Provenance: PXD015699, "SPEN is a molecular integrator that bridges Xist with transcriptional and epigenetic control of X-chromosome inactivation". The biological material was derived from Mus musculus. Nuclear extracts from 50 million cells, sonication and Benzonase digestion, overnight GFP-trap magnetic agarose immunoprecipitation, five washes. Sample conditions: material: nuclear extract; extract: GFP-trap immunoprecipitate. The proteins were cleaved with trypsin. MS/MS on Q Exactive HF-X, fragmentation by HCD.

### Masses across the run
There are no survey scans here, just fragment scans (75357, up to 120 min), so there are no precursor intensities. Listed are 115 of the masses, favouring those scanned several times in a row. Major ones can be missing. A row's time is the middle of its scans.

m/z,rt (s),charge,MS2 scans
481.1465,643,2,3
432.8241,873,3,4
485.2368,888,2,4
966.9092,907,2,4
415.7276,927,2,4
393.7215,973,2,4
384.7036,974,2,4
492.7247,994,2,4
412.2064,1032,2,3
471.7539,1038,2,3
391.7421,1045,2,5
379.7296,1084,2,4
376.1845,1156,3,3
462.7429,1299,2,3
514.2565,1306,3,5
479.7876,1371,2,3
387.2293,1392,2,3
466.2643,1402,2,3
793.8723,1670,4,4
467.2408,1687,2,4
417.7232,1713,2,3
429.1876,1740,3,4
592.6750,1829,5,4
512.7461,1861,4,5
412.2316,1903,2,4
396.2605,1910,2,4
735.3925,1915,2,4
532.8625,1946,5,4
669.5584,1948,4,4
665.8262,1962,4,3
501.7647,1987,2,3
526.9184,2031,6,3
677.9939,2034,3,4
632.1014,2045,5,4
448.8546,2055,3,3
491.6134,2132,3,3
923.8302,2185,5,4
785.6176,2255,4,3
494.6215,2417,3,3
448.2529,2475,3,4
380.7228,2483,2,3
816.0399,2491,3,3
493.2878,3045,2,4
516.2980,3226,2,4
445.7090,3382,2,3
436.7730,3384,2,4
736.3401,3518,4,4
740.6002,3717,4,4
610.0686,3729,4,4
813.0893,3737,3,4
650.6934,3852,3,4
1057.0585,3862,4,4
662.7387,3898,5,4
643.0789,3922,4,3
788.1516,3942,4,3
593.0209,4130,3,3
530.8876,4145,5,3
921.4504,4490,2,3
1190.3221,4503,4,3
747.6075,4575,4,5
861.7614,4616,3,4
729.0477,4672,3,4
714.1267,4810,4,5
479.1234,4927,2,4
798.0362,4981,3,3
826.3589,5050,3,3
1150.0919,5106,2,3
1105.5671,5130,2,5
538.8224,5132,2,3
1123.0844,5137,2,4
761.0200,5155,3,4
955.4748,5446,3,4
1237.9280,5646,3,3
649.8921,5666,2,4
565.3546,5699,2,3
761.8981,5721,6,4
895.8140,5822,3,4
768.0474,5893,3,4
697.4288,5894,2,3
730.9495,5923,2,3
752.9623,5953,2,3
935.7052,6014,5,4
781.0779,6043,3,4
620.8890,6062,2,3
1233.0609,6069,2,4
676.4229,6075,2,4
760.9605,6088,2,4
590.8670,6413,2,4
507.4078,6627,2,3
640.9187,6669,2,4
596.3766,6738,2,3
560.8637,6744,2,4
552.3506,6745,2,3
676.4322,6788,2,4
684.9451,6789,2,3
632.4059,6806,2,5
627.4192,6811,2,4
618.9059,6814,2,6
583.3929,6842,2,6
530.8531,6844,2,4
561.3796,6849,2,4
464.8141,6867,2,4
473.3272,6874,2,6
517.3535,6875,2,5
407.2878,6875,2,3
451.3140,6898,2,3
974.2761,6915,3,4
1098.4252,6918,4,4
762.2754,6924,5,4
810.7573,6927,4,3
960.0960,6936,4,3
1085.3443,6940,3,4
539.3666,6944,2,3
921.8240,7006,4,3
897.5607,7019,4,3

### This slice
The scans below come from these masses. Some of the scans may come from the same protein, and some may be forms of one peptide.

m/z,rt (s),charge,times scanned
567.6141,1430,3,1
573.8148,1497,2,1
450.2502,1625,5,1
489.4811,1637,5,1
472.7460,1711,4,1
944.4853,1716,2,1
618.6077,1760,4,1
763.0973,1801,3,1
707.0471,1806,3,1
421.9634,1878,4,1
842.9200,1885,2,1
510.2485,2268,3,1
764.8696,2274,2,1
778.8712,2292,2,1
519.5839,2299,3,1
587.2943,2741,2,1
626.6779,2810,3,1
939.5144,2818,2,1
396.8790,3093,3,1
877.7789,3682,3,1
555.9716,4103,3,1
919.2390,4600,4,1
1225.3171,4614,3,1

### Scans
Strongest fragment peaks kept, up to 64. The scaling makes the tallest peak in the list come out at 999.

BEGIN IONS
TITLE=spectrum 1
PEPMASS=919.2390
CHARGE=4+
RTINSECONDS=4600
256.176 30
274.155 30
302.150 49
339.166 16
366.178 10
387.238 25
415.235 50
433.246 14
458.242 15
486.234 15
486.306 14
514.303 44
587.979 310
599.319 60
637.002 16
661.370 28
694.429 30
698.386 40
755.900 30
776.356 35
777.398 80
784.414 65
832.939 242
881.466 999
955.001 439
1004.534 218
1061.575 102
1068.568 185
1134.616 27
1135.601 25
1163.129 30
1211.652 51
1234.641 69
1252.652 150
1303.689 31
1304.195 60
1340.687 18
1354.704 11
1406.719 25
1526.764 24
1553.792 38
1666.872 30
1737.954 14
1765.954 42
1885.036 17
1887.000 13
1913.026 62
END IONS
Proposed sequence: VRPVLEGESTPSPGFLVFPPGPAGPSDRPTGLSLSR
Confidence in the match: 0.90
Peak identities: y15 2+ (755.900), y16 2+ (784.414), y17 2+ (832.939), y18 2+ (881.466), y18 3+ (587.979), y19 2+ (955.001), y19 3+ (637.002), y20 2+ (1004.534), y22 2+ (1134.616), y23 2+ (1163.129), y24 2+ (1211.652), y26 2+ (1303.689), b2 (256.176), b6 (694.429), b10 (1068.568), b12 (1252.652), b14 (1406.719), b15 (1553.792), b15 2+ (777.398), b16 (1666.872), b17 (1765.954), b18 (1913.026), b12-H2O (1234.641), a17 (1737.954), int. PGF (302.150), int. PSPG (339.166), int. PGFL (415.235), int. PSPGF (486.234), int. PGFLV (514.303), int. PSPGFL (599.319), int. PGFLVF (661.370), y26 2+ iso1 (1304.195)

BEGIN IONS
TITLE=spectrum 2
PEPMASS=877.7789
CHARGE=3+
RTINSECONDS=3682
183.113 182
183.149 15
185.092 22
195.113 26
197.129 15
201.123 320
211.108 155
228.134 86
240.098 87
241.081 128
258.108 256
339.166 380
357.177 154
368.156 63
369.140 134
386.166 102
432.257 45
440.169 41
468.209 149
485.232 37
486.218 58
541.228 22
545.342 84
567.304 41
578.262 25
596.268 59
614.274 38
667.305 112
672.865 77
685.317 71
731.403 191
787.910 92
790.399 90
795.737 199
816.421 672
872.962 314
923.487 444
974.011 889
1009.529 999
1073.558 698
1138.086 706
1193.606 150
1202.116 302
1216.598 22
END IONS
Proposed sequence: EVQEQATTLGTERNTLEGELASVR
Confidence in the match: 0.99
Peak identities: y4 (432.257), y5 (545.342), y7 (731.403), y12 2+ (672.865), y14 2+ (787.910), y15 2+ (816.421), y16 2+ (872.962), y17 2+ (923.487), y18 2+ (974.011), y19 2+ (1009.529), y20 2+ (1073.558), y21 2+ (1138.086), y22 2+ (1202.116), b3 (357.177), b4 (486.218), b5 (614.274), b6 (685.317), y22-NH3 2+ (1193.606), b2-H2O (211.108), b3-H2O (339.166), b4-H2O (468.209), b5-H2O (596.268), b6-H2O (667.305), a2 (201.123), int. VQ (228.134), int. QE-H2O (240.098), int. QE (258.108), int. QEQ-H2O (368.156), int. QEQ (386.166), int. VQEQ (485.232)

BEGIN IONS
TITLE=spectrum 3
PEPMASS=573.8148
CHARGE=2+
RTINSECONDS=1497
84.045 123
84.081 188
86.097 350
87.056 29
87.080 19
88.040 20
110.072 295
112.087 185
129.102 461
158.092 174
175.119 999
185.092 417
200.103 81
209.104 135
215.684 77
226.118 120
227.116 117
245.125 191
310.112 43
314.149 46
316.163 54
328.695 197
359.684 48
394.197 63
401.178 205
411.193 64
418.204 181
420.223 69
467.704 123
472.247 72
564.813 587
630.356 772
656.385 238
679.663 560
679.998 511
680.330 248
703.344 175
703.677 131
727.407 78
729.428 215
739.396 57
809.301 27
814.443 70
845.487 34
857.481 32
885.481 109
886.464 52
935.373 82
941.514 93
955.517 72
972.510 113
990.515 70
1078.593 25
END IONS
Proposed sequence: SSSRVPLSASR
Confidence in the match: 0.99
Peak identities: y1 (175.119), y4 (420.223), y6 (630.356), y7 (729.428), b4 (418.204), b7 (727.407), b8 (814.443), b9 (885.481), b10 (972.510), y1-NH3 (158.092), y2-NH3 (245.125), y3-NH3 (316.163), b4-NH3 (401.178), a9 (857.481), precursor-H2O 2+ (564.813), imm(L/I) (86.097), imm(R-NH3) (112.087)

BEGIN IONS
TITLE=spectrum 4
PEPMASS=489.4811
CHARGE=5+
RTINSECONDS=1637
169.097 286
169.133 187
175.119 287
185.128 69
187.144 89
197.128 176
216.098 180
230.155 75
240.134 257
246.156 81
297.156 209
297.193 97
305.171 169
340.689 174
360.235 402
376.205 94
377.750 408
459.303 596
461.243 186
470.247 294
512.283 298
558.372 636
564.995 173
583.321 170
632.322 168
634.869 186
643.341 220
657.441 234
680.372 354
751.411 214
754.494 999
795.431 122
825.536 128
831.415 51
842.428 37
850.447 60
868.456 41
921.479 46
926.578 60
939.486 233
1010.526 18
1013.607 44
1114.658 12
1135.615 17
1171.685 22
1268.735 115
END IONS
Proposed sequence: SQKPAPAAPAQKPGTSTAPVVVGKR
Confidence in the match: 0.99
Peak identities: y1 (175.119), y3 (360.235), y4 (459.303), y4 2+ (230.155), y5 (558.372), y6 (657.441), y7 (754.494), y7 2+ (377.750), y8 (825.536), y9 (926.578), y10 (1013.607), y11 (1114.658), y12 (1171.685), y13 (1268.735), y13 2+ (634.869), y17 3+ (564.995), b2 (216.098), b5 (512.283), b6 2+ (305.171), b7 (680.372), b7 2+ (340.689), b8 (751.411), b8 2+ (376.205), int. PA (169.097), int. PV-CO (169.133), int. PV (197.128), int. APA (240.134), int. PAQ (297.156), int. KPA (297.193)

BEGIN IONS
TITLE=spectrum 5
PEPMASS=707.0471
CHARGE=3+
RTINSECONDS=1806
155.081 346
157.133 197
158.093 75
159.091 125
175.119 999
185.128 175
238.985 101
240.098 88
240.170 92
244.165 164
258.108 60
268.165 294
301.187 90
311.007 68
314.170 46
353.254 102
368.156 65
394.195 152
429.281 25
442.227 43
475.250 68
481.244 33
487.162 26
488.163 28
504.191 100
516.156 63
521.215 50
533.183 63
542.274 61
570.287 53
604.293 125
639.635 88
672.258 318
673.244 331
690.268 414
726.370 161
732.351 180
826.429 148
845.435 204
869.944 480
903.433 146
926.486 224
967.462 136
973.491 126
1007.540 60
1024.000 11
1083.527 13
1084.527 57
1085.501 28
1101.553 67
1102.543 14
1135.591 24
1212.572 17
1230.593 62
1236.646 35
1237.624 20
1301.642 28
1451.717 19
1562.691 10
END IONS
Proposed sequence: GPLLSTVSQTQGHNAAQKGPK
Confidence in the match: 0.99
Peak identities: y2 (244.165), y3 (301.187), y4 (429.281), y10 (1007.540), y11 (1135.591), y12 (1236.646), y14 2+ (726.370), y16 2+ (826.429), y17 2+ (869.944), y18 2+ (926.486), b2 (155.081), b3 (268.165), a3 (240.170)

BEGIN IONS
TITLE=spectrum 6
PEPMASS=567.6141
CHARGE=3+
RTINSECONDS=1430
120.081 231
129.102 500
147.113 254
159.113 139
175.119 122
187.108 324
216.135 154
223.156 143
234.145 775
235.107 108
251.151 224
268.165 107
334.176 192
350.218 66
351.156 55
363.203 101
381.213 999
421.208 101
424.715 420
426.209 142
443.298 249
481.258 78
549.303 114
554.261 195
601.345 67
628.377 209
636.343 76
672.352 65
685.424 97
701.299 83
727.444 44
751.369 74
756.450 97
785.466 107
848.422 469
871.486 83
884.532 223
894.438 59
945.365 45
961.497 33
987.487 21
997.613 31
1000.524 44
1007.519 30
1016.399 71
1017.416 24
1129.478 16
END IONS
Proposed sequence: RGPDQM[Oxidation]EDALEPAKK
Confidence in the match: 0.99
Peak identities: y1 (147.113), y4 (443.298), y6 (685.424), y7 (756.450), y8 (871.486), y9 (1000.524), b4 (426.209), b5 (554.261), b6 (701.299), b6 2+ (351.156), b8 (945.365), b9 (1016.399), b10 (1129.478), y1-H2O (129.102)

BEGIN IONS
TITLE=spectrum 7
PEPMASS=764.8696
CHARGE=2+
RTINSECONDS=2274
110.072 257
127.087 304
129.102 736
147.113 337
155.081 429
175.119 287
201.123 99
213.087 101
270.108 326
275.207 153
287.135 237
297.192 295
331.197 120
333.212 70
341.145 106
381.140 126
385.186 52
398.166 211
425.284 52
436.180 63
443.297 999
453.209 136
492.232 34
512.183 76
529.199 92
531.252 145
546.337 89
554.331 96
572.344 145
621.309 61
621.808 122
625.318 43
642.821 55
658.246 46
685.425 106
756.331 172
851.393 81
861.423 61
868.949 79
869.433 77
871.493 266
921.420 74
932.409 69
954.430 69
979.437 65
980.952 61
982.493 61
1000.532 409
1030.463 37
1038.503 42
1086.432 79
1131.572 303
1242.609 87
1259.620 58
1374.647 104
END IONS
Compared with scan 6, the neutral mass is about 172.10 Da lighter. Recurring here: scan 6's y1, y4, y6, y8 and y9. Shifted by that mass: scan 6's b6 to 529.199 (b5 here).
Proposed sequence: GPDQMEDALEPAKK
Confidence in the match: 0.99
Peak identities: y1 (147.113), y2 (275.207), y4 (443.297), y5 (572.344), y6 (685.425), y8 (871.493), y9 (1000.532), y10 (1131.572), y11 (1259.620), y12 (1374.647), b2 (155.081), b3 (270.108), b4 (398.166), b5 (529.199), b6 (658.246), b10 (1086.432), y1-H2O (129.102), y4-H2O (425.284), y5-H2O (554.331), y11-NH3 (1242.609), y11-H2O 2+ (621.309), y11-NH3 2+ (621.808), b4-NH3 (381.140), b5-NH3 (512.183), a2 (127.087), int. PD (213.087), int. PAK (297.192), int. PDQ (341.145)

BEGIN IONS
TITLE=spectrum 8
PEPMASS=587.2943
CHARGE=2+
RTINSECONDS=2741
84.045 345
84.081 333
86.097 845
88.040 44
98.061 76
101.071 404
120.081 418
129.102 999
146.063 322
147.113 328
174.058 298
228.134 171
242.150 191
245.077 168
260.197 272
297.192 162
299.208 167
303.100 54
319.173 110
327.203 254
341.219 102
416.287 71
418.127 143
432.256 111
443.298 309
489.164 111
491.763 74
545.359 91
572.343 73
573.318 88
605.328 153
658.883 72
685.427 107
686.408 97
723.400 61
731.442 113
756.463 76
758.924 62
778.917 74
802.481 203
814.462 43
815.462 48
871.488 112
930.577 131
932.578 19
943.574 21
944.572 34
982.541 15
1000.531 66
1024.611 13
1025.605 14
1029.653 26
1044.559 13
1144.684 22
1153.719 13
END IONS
Compared with scan 7, the neutral mass is about 355.15 Da lighter. The peaks in common include scan 7's y1, y4, y5, y6, y8 and y9. Moved by the same mass: that scan's b6 to 303.100 (b2 here).
Proposed sequence: [Acetyl]-MEDALEPAKK
Confidence in the match: 0.99
Peak identities: y1 (147.113), y4 (443.298), y5 (572.343), y6 (685.427), y7 (756.463), y8 (871.488), y9 (1000.531), b1 (174.058), b2 (303.100), b3 (418.127), b4 (489.164), y1-H2O (129.102), y9-H2O 2+ (491.763), a1 (146.063), int. PAK (297.192), imm(E-H2O) (84.045), imm(K-NH3) (84.081), imm(L/I) (86.097), imm(D) (88.040)

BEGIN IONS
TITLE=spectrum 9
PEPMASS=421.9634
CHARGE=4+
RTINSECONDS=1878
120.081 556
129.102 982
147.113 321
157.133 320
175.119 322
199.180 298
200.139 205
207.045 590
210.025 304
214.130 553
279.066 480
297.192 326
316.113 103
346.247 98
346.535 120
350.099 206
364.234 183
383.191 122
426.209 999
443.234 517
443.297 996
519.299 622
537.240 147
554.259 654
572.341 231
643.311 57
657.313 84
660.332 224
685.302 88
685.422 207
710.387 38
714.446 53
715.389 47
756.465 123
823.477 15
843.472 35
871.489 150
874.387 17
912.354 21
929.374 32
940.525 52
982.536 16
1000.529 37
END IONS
Against scan 6, the neutral mass is about 16.00 Da lighter. Recurring here: that scan's b4, y1, y4, y6, y7, y8 and y9. Moved by the same mass: scan 6's b6 to 685.302, b8 to 929.374.
Proposed sequence: RGPDQMEDALEPAKK
Confidence in the match: 0.99
Peak identities: y1 (147.113), y3 (346.247), y4 (443.297), y5 (572.341), y6 (685.422), y7 (756.465), y8 (871.489), y9 (1000.529), b2 (214.130), b4 (426.209), b6 (685.302), b8 (929.374), y1-H2O (129.102), b5-NH3 (537.240), b8-NH3 (912.354), a6 (657.313), int. AK (200.139), int. PAK (297.192), int. EDA (316.113)

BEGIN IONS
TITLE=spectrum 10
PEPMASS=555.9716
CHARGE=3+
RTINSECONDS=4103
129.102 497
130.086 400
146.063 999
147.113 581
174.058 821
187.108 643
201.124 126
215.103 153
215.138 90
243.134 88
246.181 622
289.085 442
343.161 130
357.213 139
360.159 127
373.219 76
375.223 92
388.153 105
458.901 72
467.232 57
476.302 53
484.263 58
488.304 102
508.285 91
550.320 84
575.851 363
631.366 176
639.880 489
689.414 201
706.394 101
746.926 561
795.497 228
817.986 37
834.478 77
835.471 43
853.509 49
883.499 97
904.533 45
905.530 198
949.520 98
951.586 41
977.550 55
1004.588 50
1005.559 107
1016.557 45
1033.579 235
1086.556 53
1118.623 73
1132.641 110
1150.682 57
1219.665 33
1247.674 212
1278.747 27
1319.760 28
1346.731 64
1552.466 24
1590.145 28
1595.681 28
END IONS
Proposed sequence: [Acetyl]-MDVQAQRPPLLEVK
Confidence in the match: 0.99
Peak identities: y1 (147.113), y2 (246.181), y3 (375.223), y4 (488.304), y7 (795.497), y8 2+ (476.302), y10 (1150.682), y10 2+ (575.851), y11 (1278.747), y11 2+ (639.880), y12 2+ (689.414), y13 2+ (746.926), b1 (174.058), b2 (289.085), b3 (388.153), y1-H2O (129.102), y1-NH3 (130.086), y3-H2O (357.213), y11-NH3 2+ (631.366), a1 (146.063), a3 (360.159), int. DV-CO (187.108), int. DV (215.103), int. LE-CO (215.138), int. LE (243.134), int. DVQ (343.161), int. QAQR (484.263), int. PPLLE (550.320)

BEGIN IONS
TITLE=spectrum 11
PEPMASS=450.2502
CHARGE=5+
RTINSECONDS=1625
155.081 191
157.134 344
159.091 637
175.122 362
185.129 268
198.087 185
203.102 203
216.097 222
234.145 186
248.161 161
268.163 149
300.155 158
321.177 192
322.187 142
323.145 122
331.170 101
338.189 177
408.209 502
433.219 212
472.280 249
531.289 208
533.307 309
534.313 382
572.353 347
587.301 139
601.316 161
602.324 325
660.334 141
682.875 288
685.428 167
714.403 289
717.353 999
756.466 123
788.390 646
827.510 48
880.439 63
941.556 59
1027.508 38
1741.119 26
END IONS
Proposed sequence: GPLLSTVSQTQGHNAAQKGPKK
Confidence in the match: 0.90
Peak identities: y6 (685.428), y7 (756.466), y8 (827.510), y9 (941.556), y13 2+ (682.875), b2 (155.081), b3 (268.163), y10-NH3 2+ (531.289)

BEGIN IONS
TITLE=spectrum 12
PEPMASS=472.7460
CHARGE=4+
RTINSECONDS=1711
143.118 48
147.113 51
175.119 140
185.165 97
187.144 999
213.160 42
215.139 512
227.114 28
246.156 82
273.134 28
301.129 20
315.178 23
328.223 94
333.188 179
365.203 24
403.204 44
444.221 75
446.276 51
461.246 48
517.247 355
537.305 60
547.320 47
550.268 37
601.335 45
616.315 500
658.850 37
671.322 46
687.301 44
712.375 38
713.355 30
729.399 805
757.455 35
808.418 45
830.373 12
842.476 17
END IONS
Proposed sequence: SRAEQDQQRLETLSAR
Confidence in the match: 0.99
Peak identities: y1 (175.119), y2 (246.156), y3 (333.188), y4 (446.276), y5 (547.320), y9 2+ (537.305), y10 2+ (601.335), y11 2+ (658.850), b3 (315.178), b4 (444.221), b6 (687.301), b9 2+ (550.268), b11 2+ (671.322), b2-NH3 (227.114)

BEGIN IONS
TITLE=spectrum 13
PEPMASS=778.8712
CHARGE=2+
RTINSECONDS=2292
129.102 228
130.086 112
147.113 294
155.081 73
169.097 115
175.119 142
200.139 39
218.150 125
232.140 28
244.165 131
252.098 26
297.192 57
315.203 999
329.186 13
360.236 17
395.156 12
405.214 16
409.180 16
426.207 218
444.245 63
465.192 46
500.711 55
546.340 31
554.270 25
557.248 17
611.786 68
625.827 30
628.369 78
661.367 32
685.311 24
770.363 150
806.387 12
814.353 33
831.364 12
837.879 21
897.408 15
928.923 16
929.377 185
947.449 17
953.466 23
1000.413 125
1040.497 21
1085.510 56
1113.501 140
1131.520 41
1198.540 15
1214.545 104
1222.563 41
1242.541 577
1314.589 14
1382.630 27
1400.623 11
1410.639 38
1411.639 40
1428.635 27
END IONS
Relative to scan 9, the neutral mass is about 128.10 Da lighter. The peaks in common include that scan's b4, b6, b8 and y1. Moved by the same mass: scan 9's y3 to 218.150 (y2 here), y4 to 315.203 (y3 here), y5 to 444.245 (y4 here), y7 to 628.369 (y6 here).
Proposed sequence: RGPDQMEDALEPAK
Confidence in the match: 0.99
Peak identities: y1 (147.113), y2 (218.150), y3 (315.203), y4 (444.245), y6 (628.369), y10 (1131.520), y13 (1400.623), b4 (426.207), b5 (554.270), b6 (685.311), b7 (814.353), b8 (929.377), b8 2+ (465.192), b9 (1000.413), b9 2+ (500.711), b10 (1113.501), b10 2+ (557.248), b11 (1242.541), b13 (1410.639), y1-H2O (129.102), y1-NH3 (130.086), y2-H2O (200.139), y3-H2O (297.192), y13-H2O (1382.630), b4-NH3 (409.180), a10 (1085.510), a11 (1214.545), precursor-NH3 2+ (770.363), int. GP (155.081), int. PA (169.097), b13 iso1 (1411.639)

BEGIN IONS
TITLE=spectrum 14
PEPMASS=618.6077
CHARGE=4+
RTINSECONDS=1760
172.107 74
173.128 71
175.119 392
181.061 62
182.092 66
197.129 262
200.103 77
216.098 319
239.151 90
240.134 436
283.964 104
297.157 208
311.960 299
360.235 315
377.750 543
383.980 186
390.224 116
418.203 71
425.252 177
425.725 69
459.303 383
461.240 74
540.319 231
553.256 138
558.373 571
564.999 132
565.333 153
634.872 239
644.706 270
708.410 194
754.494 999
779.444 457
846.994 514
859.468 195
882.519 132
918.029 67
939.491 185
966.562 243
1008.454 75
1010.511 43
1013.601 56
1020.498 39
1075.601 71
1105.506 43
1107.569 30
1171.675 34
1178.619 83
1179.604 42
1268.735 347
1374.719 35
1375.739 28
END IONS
Proposed sequence: SQKPVPAAPAQKPGTSTAPVVVGKR
Confidence in the match: 0.99
Peak identities: y1 (175.119), y3 (360.235), y4 (459.303), y5 (558.373), y7 (754.494), y7 2+ (377.750), y10 (1013.601), y12 (1171.675), y13 (1268.735), y13 2+ (634.872), y17 2+ (846.994), y17 3+ (564.999), y18 2+ (882.519), y19 2+ (918.029), y20 2+ (966.562), y20 3+ (644.706), b2 (216.098), b5 (540.319), b7 (708.410), b8 (779.444), b8 2+ (390.224), b11 (1075.601), b18 2+ (859.468), y3-NH3 2+ (172.107), int. PV (197.129), int. AQ (200.103), int. PAA (240.134), int. PAQ (297.157), int. PAQK (425.252), y17 3+ iso1 (565.333)

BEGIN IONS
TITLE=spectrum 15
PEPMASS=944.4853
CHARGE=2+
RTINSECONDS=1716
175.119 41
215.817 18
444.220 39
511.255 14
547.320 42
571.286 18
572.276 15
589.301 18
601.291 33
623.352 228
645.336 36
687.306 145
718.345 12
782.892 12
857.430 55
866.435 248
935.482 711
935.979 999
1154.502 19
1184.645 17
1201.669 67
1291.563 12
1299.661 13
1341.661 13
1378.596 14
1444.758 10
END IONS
Same neutral mass as scan 12, at another charge and at about the same time. Shared peaks include that scan's b4, b6, y1 and y5.
Proposed sequence: SRAEQDQQRLETLSAR
Confidence in the match: 0.90
Peak identities: y1 (175.119), y5 (547.320), y10 (1201.669), y12 (1444.758), b4 (444.220), b5 (572.276), b6 (687.306), b11 (1341.661), b15 2+ (857.430), y10-NH3 (1184.645), y11-NH3 (1299.661), precursor-H2O 2+ (935.482), precursor-NH3 2+ (935.979)

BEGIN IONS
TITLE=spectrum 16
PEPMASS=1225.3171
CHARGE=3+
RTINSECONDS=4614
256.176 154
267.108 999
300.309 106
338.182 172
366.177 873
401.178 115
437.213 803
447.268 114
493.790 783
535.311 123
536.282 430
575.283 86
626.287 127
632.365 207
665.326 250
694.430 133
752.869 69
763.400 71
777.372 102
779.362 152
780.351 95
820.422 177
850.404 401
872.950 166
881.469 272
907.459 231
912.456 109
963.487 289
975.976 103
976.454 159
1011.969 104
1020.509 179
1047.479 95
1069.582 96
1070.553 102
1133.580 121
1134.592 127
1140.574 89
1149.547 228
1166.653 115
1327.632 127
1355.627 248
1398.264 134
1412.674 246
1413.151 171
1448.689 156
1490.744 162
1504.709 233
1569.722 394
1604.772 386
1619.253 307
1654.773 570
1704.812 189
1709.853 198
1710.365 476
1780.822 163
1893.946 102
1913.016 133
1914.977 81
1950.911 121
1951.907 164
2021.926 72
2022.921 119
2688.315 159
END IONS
Same neutral mass as scan 1, in a different charge state and at about the same time. Shared peaks include scan 1's b2, b6, b18, y18 2+ and y22 2+.
Proposed sequence: VRPVLEGESTPSPGFLVFPPGPAGPSDRPTGLSLSR
Confidence in the match: 0.60
Peak identities: y6 (632.365), y9 2+ (493.790), y18 2+ (881.469), y22 2+ (1134.592), y30 2+ (1490.744), y34 2+ (1709.853), b2 (256.176), b6 (694.430), b18 (1913.016), b27 (2688.315), y18-NH3 2+ (872.950), y34 2+ iso1 (1710.365)

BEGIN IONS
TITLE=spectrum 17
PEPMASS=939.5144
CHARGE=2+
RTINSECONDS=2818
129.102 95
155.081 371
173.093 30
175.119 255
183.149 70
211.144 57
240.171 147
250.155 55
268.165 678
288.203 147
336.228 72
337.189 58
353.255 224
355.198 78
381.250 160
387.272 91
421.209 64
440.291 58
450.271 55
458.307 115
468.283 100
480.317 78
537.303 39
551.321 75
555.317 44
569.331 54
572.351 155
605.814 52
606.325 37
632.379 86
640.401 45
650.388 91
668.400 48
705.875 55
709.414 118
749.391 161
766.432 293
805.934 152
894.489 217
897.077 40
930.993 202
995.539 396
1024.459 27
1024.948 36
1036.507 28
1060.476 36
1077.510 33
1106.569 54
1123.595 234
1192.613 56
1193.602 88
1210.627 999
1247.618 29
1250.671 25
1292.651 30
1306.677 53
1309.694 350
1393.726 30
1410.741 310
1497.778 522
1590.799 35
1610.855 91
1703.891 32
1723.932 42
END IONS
Proposed sequence: GPLLSTVSQTQGHNAVLR
Confidence in the match: 0.99
Peak identities: y1 (175.119), y2 (288.203), y3 (387.272), y4 (458.307), y5 (572.351), y6 (709.414), y7 (766.432), y8 (894.489), y9 (995.539), y10 (1123.595), y11 (1210.627), y11 2+ (605.814), y12 (1309.694), y13 (1410.741), y13 2+ (705.875), y14 (1497.778), y14 2+ (749.391), y15 (1610.855), y15 2+ (805.934), y16 (1723.932), b2 (155.081), b3 (268.165), b4 (381.250), b5 (468.283), b6 (569.331), b7 (668.400), b13 (1306.677), b17 (1703.891), y10-NH3 (1106.569), y11-H2O (1192.613), y11-NH3 (1193.602), y13-NH3 (1393.726), b3-H2O (250.155), b5-H2O (450.271), b6-H2O (551.321), b7-H2O (650.388), a3 (240.171), a4 (353.255), a7 (640.401), precursor-NH3 2+ (930.993), int. PL-CO (183.149), int. PL (211.144)

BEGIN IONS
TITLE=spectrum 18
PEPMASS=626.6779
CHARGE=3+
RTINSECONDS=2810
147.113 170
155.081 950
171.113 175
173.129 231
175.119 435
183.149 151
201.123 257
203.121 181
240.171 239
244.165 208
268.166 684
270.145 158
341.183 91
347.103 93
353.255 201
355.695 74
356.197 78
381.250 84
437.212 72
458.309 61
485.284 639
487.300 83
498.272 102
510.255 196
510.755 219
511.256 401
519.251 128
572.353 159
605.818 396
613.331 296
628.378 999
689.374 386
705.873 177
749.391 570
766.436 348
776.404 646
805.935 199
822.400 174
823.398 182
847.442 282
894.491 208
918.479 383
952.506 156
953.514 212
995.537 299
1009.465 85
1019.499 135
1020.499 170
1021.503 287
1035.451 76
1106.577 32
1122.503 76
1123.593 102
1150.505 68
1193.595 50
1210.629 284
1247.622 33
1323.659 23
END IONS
The same neutral mass as scan 17, at another charge and at about the same time. Recurring here: that scan's y8, y9, y10, y11, y11 2+, y13 2+, y14 2+ and y15 2+.
Proposed sequence: GPLLSTVSQTQGHNAVLR
Confidence in the match: 0.99
Peak identities: y1 (175.119), y4 (458.309), y5 (572.353), y7 (766.436), y8 (894.491), y9 (995.537), y9 2+ (498.272), y10 (1123.593), y11 (1210.629), y11 2+ (605.818), y13 2+ (705.873), y14 2+ (749.391), y15 2+ (805.935), b2 (155.081), b3 (268.166), b4 (381.250), y10-NH3 (1106.577), y11-NH3 (1193.595), a3 (240.171), a4 (353.255)

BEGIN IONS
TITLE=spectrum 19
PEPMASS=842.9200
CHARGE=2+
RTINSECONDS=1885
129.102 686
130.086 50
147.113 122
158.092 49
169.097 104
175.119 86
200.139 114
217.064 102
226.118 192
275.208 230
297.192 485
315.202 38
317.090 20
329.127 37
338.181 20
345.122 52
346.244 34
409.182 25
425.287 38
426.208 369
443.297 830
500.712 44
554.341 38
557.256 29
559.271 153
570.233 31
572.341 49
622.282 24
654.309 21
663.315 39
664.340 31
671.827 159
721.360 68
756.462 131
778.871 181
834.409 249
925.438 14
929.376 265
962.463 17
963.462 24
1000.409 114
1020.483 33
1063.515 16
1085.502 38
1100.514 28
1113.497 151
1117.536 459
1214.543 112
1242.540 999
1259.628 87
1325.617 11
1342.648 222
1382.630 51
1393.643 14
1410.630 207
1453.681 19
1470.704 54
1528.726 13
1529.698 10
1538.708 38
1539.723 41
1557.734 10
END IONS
The same neutral mass as scan 9, at another charge and at about the same time. Recurring here: that scan's b4, b8, y1, y3, y4, y5 and y7.
Proposed sequence: RGPDQMEDALEPAKK
Confidence in the match: 0.99
Peak identities: y1 (147.113), y2 (275.208), y3 (346.244), y4 (443.297), y5 (572.341), y7 (756.462), y11 (1259.628), y14 (1528.726), b4 (426.208), b8 (929.376), b9 (1000.409), b9 2+ (500.712), b10 (1113.497), b10 2+ (557.256), b11 (1242.540), b13 (1410.630), y1-H2O (129.102), y1-NH3 (130.086), y4-H2O (425.287), b4-NH3 (409.182), a10 (1085.502), a11 (1214.543), a13 (1382.630), precursor-NH3 2+ (834.409), int. PA (169.097), int. AK (200.139), int. PAK (297.192)

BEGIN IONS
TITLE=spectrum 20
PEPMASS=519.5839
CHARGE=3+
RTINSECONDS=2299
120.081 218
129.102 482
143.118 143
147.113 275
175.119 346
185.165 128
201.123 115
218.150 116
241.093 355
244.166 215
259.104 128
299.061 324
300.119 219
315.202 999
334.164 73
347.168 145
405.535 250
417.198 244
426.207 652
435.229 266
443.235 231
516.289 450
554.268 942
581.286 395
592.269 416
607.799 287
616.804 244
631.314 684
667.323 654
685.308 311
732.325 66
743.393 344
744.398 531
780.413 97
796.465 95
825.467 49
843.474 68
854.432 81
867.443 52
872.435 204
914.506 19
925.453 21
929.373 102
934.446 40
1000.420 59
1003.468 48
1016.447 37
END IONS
Same neutral mass as scan 13, in a different charge state and at about the same time. Recurring here: that scan's b4, b5, b6, b8, b9, y1, y2 and y3.
Proposed sequence: RGPDQMEDALEPAK
Confidence in the match: 0.99
Peak identities: y1 (147.113), y2 (218.150), y3 (315.202), y7 (743.393), y8 (872.435), y9 (1003.468), b4 (426.207), b5 (554.268), b6 (685.308), b8 (929.373), b9 (1000.420), y1-H2O (129.102), y2-NH3 (201.123), y8-H2O (854.432)

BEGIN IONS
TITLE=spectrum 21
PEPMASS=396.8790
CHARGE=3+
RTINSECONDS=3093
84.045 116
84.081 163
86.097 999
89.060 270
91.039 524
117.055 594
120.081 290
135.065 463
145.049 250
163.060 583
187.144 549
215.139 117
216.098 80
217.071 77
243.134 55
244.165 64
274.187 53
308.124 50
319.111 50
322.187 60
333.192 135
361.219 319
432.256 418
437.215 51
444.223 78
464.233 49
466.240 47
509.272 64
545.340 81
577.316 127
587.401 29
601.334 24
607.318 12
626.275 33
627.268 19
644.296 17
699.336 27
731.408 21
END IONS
Relative to scan 2, this peptide measures about 1442.70 Da lighter. Shared peaks include that scan's y4, y5 and y7.
Proposed sequence: NTLEGELASVR
Confidence in the match: 0.99
Peak identities: y2 (274.187), y3 (361.219), y4 (432.256), y5 (545.340), y7 (731.408), b2 (216.098), b6-H2O (626.275), b6-NH3 (627.268), imm(E-H2O) (84.045), imm(L/I) (86.097)

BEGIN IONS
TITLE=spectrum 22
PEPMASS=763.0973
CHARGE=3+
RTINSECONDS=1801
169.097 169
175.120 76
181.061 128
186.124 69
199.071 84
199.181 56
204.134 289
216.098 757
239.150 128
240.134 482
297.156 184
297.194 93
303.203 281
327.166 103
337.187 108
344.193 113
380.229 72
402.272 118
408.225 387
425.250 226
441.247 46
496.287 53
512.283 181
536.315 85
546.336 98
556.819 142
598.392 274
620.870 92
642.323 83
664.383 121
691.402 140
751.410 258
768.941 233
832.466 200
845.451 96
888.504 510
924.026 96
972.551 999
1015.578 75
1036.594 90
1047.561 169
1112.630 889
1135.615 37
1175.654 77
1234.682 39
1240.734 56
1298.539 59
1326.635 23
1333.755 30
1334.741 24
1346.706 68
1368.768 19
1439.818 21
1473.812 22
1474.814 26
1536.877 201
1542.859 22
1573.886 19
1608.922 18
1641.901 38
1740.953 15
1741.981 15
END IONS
Compared with scan 4, the neutral mass is about 156.10 Da lighter. The peaks in common include scan 4's b2, b5 and b8. Shifted by that mass: scan 4's y3 to 204.134 (y2 here), y4 to 303.203 (y3 here), y5 to 402.272 (y4 here), y7 to 598.392 (y6 here), y12 to 1015.578 (y11 here).
Proposed sequence: SQKPAPAAPAQKPGTSTAPVVVGK
Confidence in the match: 0.99
Peak identities: y2 (204.134), y3 (303.203), y4 (402.272), y6 (598.392), y11 (1015.578), y12 (1112.630), y12 2+ (556.819), y13 (1240.734), y13 2+ (620.870), y15 (1439.818), y16 (1536.877), y16 2+ (768.941), y19 2+ (888.504), y20 2+ (924.026), y21 2+ (972.551), y22 2+ (1036.594), y22 3+ (691.402), b2 (216.098), b3 (344.193), b4 (441.247), b5 (512.283), b8 (751.410), b11 (1047.561), b12 (1175.654), b18 2+ (845.451), y2-H2O (186.124), b2-NH3 (199.071), b3-NH3 (327.166), int. PA (169.097), int. APA (240.134), int. PAQ (297.156), int. KPA (297.194), int. PAPA (337.187), int. PAPAA (408.225), int. QKPA (425.250)

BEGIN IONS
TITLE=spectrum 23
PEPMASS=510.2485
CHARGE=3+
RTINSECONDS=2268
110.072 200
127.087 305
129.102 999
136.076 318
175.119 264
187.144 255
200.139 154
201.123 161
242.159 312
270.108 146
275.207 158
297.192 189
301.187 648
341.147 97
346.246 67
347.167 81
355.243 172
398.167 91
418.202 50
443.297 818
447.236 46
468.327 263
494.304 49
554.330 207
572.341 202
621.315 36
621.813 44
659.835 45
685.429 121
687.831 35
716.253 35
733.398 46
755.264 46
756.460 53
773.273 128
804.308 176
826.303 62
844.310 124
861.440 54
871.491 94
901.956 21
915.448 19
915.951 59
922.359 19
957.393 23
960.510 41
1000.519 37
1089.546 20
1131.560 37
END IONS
The same neutral mass as scan 7, in a different charge state and at about the same time. Shared peaks include scan 7's b4, y2, y4, y5, y6, y8, y9 and y10.
Proposed sequence: GPDQMEDALEPAKK
Confidence in the match: 0.99
Peak identities: y2 (275.207), y3 (346.246), y4 (443.297), y5 (572.341), y6 (685.429), y7 (756.460), y8 (871.491), y9 (1000.519), y10 (1131.560), y12 2+ (687.831), b3 (270.108), b4 (398.167), b7 (773.273), b8 (844.310), b9 (957.393), y1-H2O (129.102), y5-H2O (554.330), y11-H2O 2+ (621.315), y11-NH3 2+ (621.813), b7-H2O (755.264), b8-H2O (826.303), a2 (127.087), int. PAK (297.192), int. PDQ (341.147), int. PDQMED (716.253)

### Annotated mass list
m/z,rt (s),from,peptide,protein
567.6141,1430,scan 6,RGPDQM[Oxidation]EDALEPAKK,Kifc1
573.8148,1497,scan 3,SSSRVPLSASR,Kifc1
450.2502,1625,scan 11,GPLLSTVSQTQGHNAAQKGPKK,a variant or close relative of Kifc1
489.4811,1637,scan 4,SQKPAPAAPAQKPGTSTAPVVVGKR,a variant or close relative of Kifc1
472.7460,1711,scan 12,SRAEQDQQRLETLSAR,Kifc1
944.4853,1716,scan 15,SRAEQDQQRLETLSAR,Kifc1
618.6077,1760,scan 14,SQKPVPAAPAQKPGTSTAPVVVGKR,Kifc1
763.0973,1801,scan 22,SQKPAPAAPAQKPGTSTAPVVVGK,a variant or close relative of Kifc1
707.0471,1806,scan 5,GPLLSTVSQTQGHNAAQKGPK,a variant or close relative of Kifc1
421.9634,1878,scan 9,RGPDQMEDALEPAKK,Kifc1
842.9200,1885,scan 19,RGPDQMEDALEPAKK,Kifc1
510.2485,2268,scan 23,GPDQMEDALEPAKK,Kifc1
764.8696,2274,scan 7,GPDQMEDALEPAKK,Kifc1
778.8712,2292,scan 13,RGPDQMEDALEPAK,Kifc1
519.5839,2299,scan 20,RGPDQMEDALEPAK,Kifc1
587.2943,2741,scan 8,[Acetyl]-MEDALEPAKK,Kifc1
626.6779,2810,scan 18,GPLLSTVSQTQGHNAVLR,a variant or close relative of Kifc1
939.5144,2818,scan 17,GPLLSTVSQTQGHNAVLR,a variant or close relative of Kifc1
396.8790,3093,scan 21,NTLEGELASVR,Kifc1
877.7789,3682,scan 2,EVQEQATTLGTERNTLEGELASVR,Kifc1
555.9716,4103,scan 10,[Acetyl]-MDVQAQRPPLLEVK,Kifc1
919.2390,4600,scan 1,VRPVLEGESTPSPGFLVFPPGPAGPSDRPTGLSLSR,a variant or close relative of Kifc1
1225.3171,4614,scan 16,VRPVLEGESTPSPGFLVFPPGPAGPSDRPTGLSLSR (uncertain),"a variant or close relative of Kifc1, if the peptide is right"

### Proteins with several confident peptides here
- Scans 1, 2, 3, 4, 5, 6, 7, 8, 9, 10, 11, 12, 13, 14, 15, 17, 18, 19, 20, 21, 22 and 23: 16 peptides of Kinesin-like protein KIFC1 (Kifc1, Q9QWT9) or of its close relatives. Scan 16 may belong here too.